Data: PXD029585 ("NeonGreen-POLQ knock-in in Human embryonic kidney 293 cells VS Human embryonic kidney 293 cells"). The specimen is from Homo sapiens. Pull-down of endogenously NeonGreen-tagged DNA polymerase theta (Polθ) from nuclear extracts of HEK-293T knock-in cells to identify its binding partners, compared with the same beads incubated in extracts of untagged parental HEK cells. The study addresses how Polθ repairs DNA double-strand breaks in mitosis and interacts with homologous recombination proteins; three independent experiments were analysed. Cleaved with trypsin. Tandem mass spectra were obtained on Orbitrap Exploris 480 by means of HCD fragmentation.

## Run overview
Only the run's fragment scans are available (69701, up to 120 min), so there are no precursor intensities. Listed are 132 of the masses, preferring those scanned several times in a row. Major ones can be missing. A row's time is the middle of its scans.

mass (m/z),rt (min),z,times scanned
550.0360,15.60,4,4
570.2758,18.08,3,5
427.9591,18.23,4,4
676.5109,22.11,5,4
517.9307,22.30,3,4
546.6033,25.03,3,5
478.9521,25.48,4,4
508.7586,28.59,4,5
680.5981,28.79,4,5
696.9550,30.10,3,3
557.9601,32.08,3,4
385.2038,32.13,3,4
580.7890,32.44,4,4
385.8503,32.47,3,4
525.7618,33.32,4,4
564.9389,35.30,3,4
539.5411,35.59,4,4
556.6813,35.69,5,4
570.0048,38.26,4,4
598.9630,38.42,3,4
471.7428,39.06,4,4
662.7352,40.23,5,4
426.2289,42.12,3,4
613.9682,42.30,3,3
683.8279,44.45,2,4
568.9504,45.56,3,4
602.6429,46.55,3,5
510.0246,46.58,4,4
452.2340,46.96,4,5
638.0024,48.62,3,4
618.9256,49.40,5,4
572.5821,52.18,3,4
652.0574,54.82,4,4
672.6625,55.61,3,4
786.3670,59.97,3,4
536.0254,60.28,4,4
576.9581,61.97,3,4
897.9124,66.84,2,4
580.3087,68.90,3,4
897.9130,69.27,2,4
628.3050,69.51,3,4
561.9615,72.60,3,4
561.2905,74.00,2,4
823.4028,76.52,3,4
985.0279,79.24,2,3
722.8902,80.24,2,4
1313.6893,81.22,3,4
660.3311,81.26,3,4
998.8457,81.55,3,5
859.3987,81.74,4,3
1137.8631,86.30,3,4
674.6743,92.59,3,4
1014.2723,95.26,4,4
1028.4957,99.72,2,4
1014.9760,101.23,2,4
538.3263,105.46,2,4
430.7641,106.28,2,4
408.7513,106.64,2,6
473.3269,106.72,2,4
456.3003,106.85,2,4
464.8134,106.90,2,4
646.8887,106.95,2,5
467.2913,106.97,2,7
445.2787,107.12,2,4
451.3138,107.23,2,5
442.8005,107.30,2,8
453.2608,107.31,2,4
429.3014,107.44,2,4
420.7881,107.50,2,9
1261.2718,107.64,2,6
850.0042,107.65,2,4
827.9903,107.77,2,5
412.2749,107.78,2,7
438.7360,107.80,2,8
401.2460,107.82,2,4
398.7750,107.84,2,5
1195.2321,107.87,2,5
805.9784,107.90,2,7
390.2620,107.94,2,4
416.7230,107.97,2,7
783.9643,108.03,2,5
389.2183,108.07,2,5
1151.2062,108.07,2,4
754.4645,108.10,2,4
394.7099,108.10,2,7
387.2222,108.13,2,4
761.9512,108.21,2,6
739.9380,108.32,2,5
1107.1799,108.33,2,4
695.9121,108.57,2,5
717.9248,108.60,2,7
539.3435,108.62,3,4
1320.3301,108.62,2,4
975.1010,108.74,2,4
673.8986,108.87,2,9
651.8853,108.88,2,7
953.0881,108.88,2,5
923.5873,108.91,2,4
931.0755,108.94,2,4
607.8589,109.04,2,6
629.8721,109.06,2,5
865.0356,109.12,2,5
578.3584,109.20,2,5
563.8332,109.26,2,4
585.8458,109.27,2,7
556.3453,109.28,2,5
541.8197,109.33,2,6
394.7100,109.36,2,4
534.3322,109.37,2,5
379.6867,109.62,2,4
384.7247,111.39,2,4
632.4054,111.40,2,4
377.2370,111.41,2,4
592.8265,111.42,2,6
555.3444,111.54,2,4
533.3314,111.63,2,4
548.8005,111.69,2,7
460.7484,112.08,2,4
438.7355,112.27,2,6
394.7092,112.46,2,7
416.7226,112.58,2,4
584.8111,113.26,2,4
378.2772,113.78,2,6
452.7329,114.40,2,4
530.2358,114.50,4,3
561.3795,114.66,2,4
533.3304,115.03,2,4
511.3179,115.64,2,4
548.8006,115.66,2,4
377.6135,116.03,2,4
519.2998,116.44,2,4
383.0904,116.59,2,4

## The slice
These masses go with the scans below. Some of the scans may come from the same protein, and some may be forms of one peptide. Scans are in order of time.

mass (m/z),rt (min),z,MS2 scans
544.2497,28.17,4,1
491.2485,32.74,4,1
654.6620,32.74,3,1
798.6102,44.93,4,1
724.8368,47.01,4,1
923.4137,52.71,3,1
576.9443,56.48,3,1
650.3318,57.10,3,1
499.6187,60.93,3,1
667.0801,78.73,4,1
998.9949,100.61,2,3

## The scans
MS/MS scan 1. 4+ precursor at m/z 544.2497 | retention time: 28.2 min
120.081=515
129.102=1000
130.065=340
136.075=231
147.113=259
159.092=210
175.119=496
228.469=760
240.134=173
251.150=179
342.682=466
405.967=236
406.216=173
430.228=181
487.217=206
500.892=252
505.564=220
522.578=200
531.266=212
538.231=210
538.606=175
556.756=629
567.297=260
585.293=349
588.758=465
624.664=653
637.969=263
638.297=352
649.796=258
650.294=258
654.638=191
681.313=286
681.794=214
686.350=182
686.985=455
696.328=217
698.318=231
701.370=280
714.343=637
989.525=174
Fragment ions:
- immonium W, 159.092
- y1, 175.119
- y5²⁺, 342.682
- y11³⁺, 487.217
- y8²⁺, 538.231
- y9-CH4SO²⁺, 556.756
- b5-H2O, 567.297
- b5, 585.293
- y9²⁺, 588.758
- y10-CH4SO²⁺, 649.796
- y10-CH4SO²⁺ isotope, 650.294
- y10²⁺, 681.794
- a6, 686.350
- b6-H2O, 696.328
- b6, 714.343
Likeliest peptide: LERGEEPWTM[Oxidation]EDERHSR picked at isotope +1
Confidence: 90%
Protein: Zinc finger protein 432 (ZNF432, O94892)

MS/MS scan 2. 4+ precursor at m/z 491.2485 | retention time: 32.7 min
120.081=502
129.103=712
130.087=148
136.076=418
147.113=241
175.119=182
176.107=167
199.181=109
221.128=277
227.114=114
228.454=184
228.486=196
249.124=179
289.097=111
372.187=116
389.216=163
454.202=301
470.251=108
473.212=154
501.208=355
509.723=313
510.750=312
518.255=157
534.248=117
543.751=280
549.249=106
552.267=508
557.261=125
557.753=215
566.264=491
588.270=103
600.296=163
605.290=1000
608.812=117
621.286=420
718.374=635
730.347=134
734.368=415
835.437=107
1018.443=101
Fragment ions:
- y1-H2O, 129.103
- y1-NH3, 130.087
- y1, 147.113
- internal CGQ, 289.097
- y3-NH3, 372.187
- y3, 389.216
- b4, 473.212
- b9-NH3²⁺, 501.208
- b9²⁺, 509.723
- y4, 518.255
- b10-H2O²⁺, 557.261
- b10-NH3²⁺, 557.753
- b10²⁺, 566.264
- y5-NH3, 588.270
- y5, 605.290
- y6, 718.374
- b6, 730.347
- b9, 1018.443
Likeliest peptide: SNRDKECGQLLISENQK
Confidence: 99%
Protein: PHD finger protein 6 (PHF6, Q8IWS0)

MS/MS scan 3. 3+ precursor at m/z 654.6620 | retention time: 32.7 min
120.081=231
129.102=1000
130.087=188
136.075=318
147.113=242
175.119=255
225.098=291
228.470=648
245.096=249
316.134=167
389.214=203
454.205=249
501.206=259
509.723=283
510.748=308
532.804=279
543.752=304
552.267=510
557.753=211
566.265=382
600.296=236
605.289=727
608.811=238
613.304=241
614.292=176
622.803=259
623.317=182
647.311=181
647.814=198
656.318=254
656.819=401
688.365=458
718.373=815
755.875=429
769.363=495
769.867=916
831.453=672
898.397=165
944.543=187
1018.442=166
The same neutral mass as scan 2, at another charge and at about the same time. Recurring here: that scan's b9, b9²⁺, b10²⁺, y1, y3, y5 and y6.
Fragment ions:
- y1-H2O, 129.102
- y1-NH3, 130.087
- y1, 147.113
- y3, 389.214
- b9-NH3²⁺, 501.206
- b9²⁺, 509.723
- b10-NH3²⁺, 557.753
- b10²⁺, 566.265
- y5, 605.289
- b11-NH3²⁺, 614.292
- b11²⁺, 622.803
- y6, 718.373
- y7, 831.453
- y8, 944.543
- b9, 1018.442
Likeliest peptide: SNRDKECGQLLISENQK
Confidence: 90%
Protein: PHD finger protein 6 (PHF6, Q8IWS0)

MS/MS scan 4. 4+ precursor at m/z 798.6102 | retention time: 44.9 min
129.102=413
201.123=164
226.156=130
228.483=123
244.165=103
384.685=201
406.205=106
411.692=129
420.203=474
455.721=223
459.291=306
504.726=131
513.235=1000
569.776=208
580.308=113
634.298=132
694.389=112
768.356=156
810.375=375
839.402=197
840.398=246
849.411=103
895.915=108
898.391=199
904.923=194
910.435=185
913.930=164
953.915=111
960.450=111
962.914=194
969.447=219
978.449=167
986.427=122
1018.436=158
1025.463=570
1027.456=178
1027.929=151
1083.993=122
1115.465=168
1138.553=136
Fragment ions:
- y1-H2O, 129.102
- internal PK, 226.156
- b7²⁺, 384.685
- b8-NH3²⁺, 411.692
- b8²⁺, 420.203
- b9²⁺, 455.721
- y4, 459.291
- b10-NH3²⁺, 504.726
- b10²⁺, 513.235
- b11²⁺, 569.776
- b12²⁺, 634.298
- b7, 768.356
- y7, 810.375
- b8, 839.402
- y15-H3PO4²⁺, 849.411
- y15²⁺, 898.391
- b9, 910.435
- y16-H3PO4²⁺, 913.930
- y16-H2O²⁺, 953.915
- y16²⁺, 962.914
- y17-H3PO4²⁺, 978.449
- y17-H2O²⁺, 1018.436
- b10, 1025.463
- b11, 1138.553
Likeliest peptide: KTAHNSEAADLEESFNEHELEPSS[Phospho]PKSK
Confidence: 75%
Competing matches: KTAHNSEAADLEESFNEHELEPS[Phospho]SPKSK [10%]
Too few site-determining ions to place the modification firmly.
Protein: a variant or close relative of PHD finger protein 6 (PHF6, Q8IWS0)

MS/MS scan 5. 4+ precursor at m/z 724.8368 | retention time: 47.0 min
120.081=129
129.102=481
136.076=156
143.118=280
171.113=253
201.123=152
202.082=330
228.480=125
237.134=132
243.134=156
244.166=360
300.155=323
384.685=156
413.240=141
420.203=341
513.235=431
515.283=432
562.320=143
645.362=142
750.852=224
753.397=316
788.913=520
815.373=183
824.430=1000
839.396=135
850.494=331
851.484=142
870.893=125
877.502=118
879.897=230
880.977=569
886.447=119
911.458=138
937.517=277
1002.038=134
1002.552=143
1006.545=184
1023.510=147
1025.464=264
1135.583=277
Fragment ions:
- immonium F, 120.081
- y1-H2O, 129.102
- y2, 244.166
- internal ADL, 300.155
- b7²⁺, 384.685
- b8²⁺, 420.203
- b10²⁺, 513.235
- y5, 515.283
- y13²⁺, 750.852
- y14²⁺, 815.373
- b8, 839.396
- y15-H2O²⁺, 870.893
- y15²⁺, 879.897
- y8, 886.447
- y9, 1023.510
- b10, 1025.464
Likeliest peptide: KTAHNSEAADLEESFNEHELEPSSPK
Confidence: 90%
Protein: a variant or close relative of PHD finger protein 6 (PHF6, Q8IWS0)
Another precursor seems to contribute: SNIEETTISSQKI, 2+, precursor 725.37. Ions: b2 202.082, y5 562.320, y8 877.502, y9 1006.545, y10 1135.583

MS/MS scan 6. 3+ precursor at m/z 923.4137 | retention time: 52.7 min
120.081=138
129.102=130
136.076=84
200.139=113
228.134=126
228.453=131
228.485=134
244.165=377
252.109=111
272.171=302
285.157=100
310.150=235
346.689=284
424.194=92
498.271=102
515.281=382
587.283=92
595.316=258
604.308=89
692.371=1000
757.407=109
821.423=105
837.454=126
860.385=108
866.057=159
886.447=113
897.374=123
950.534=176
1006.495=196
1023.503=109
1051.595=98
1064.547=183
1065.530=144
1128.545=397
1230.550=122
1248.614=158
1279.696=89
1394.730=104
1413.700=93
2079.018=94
Relative to scan 5, this peptide measures about 128.10 Da lighter. Shared peaks include scan 5's y2, y5, y8 and y9. Shifted by that mass: scan 5's b10 to 897.374 (b9 here).
Fragment ions:
- immonium F, 120.081
- y1-H2O, 129.102
- y2, 244.165
- b3, 310.150
- b4, 424.194
- y5, 515.281
- y7, 757.407
- y23³⁺, 866.057
- y8, 886.447
- b9, 897.374
- y9, 1023.503
Likeliest peptide: TAHNSEAADLEESFNEHELEPSSPK
Confidence: 90%
Protein: a variant or close relative of PHD finger protein 6 (PHF6, Q8IWS0)

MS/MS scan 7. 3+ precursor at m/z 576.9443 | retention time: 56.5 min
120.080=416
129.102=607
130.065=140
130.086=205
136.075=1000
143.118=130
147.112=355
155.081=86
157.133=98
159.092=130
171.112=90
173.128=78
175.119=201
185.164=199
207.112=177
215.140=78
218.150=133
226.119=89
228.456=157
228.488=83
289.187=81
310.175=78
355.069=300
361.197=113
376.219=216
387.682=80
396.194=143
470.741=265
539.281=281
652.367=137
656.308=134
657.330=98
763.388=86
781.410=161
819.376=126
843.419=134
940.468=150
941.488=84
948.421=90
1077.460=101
Fragment ions:
- immonium F, 120.080
- y1-H2O, 129.102
- y1-NH3, 130.086
- immonium Y, 136.075
- y1, 147.112
- a2, 207.112
- y2, 218.150
- y3, 289.187
- y4, 376.219
- y5, 539.281
- y6, 652.367
- b6, 656.308
- y7, 781.410
- b7, 819.376
- b8, 948.421
- b9, 1077.460
Likeliest peptide: SFLHGNYEELYSAAK
Confidence: 99%
Protein: Zinc finger protein 432 (ZNF432, O94892)

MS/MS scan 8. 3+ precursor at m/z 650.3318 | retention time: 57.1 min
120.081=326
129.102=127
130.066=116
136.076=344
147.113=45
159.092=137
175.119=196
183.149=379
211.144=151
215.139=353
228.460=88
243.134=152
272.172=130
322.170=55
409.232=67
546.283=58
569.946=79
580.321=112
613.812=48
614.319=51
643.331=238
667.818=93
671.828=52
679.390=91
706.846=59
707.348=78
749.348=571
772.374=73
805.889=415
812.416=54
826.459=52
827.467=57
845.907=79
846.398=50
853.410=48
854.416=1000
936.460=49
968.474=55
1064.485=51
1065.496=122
Fragment ions: no assignments
Likeliest peptide: unknown

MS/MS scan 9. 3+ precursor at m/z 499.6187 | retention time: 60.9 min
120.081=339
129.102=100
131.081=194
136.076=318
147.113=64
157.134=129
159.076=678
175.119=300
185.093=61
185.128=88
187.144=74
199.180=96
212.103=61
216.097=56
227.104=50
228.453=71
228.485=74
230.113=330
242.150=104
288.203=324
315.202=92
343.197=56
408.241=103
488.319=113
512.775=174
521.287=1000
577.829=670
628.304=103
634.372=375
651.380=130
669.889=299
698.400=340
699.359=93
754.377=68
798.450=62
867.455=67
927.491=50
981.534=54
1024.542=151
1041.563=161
Fragment ions:
- a2, 131.081
- internal AI-CO, 157.134
- b2, 159.076
- y1, 175.119
- internal AI, 185.128
- b3-H2O, 212.103
- internal PE, 227.104
- b3, 230.113
- internal GAI, 242.150
- y2, 288.203
- a4, 315.202
- b4, 343.197
- y6²⁺, 408.241
- y8-NH3²⁺, 512.775
- y8²⁺, 521.287
- y9²⁺, 577.829
- y10²⁺, 634.372
- y11²⁺, 669.889
- y12²⁺, 698.400
- internal PELERE, 754.377
- y6-NH3, 798.450
- y7-NH3, 927.491
- y8-NH3, 1024.542
- y8, 1041.563
Likeliest peptide: TGAIIPELEREIR
Confidence: 99%
Protein: 5'-nucleotidase domain-containing protein 2 (NT5DC2, Q9H857)

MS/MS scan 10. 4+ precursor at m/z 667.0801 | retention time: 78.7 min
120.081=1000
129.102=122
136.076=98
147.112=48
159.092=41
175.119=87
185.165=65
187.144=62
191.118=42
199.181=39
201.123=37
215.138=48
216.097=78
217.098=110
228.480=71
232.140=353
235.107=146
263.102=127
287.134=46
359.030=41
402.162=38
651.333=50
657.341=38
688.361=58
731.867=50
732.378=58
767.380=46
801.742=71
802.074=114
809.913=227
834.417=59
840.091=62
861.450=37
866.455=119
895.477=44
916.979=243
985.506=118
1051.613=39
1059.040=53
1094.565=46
Fragment ions:
- immonium F, 120.081
- y1, 175.119
- internal TI-CO, 187.144
- internal TI, 215.138
- internal SQ, 216.097
- y2, 232.140
- a2, 235.107
- b2, 263.102
- internal SQA, 287.134
- internal DSQA, 402.162
- y17³⁺, 657.341
- y6, 688.361
- y12²⁺, 731.867
- y21³⁺, 801.742
- y21³⁺ isotope, 802.074
- y14²⁺, 809.913
- y15²⁺, 866.455
- y16²⁺, 916.979
- y17²⁺, 985.506
- y18²⁺, 1059.040
- y19²⁺, 1094.565
Likeliest peptide: FDSQAFHTIGVEFLNRDLEVDGR
Confidence: 99%
Protein: Ras-related protein Rab-9B (RAB9B, Q9NP90)

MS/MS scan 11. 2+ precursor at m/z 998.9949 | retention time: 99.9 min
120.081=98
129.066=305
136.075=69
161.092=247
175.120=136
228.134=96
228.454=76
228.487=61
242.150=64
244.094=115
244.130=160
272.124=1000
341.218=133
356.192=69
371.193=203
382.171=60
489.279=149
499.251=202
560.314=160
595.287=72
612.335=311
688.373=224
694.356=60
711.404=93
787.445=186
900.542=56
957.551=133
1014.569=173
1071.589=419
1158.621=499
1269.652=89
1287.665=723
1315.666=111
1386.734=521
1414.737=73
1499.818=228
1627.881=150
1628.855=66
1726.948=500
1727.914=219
Fragment ions: no assignments
Likeliest peptide: none found

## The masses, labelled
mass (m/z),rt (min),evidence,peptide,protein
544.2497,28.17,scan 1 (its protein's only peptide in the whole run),LERGEEPWTM[Oxidation]EDERHSR picked at isotope +1,ZNF432 (rests on one peptide)
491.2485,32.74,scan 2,SNRDKECGQLLISENQK,PHF6
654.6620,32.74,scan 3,SNRDKECGQLLISENQK,PHF6
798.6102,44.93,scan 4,KTAHNSEAADLEESFNEHELEPSS[Phospho]PKSK (site uncertain),a variant or close relative of PHF6
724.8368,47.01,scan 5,KTAHNSEAADLEESFNEHELEPSSPK,a variant or close relative of PHF6
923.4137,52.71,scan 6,TAHNSEAADLEESFNEHELEPSSPK,a variant or close relative of PHF6
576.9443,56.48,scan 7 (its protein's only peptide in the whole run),SFLHGNYEELYSAAK,ZNF432 (rests on one peptide)
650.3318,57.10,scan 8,unlabelled,-
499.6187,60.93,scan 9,TGAIIPELEREIR,NT5DC2
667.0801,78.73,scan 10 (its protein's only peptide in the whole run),FDSQAFHTIGVEFLNRDLEVDGR,RAB9B (rests on one peptide)
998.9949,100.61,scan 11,unlabelled,-

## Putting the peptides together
- Scans 1 and 7: 2 peptides of Zinc finger protein 432 (ZNF432, O94892). These scans cover residues 60-76 and 164-178 of its 652 residues.
- Scans 2, 3, 4, 5 and 6: 4 peptides of PHD finger protein 6 (PHF6, Q8IWS0) or of its close relatives.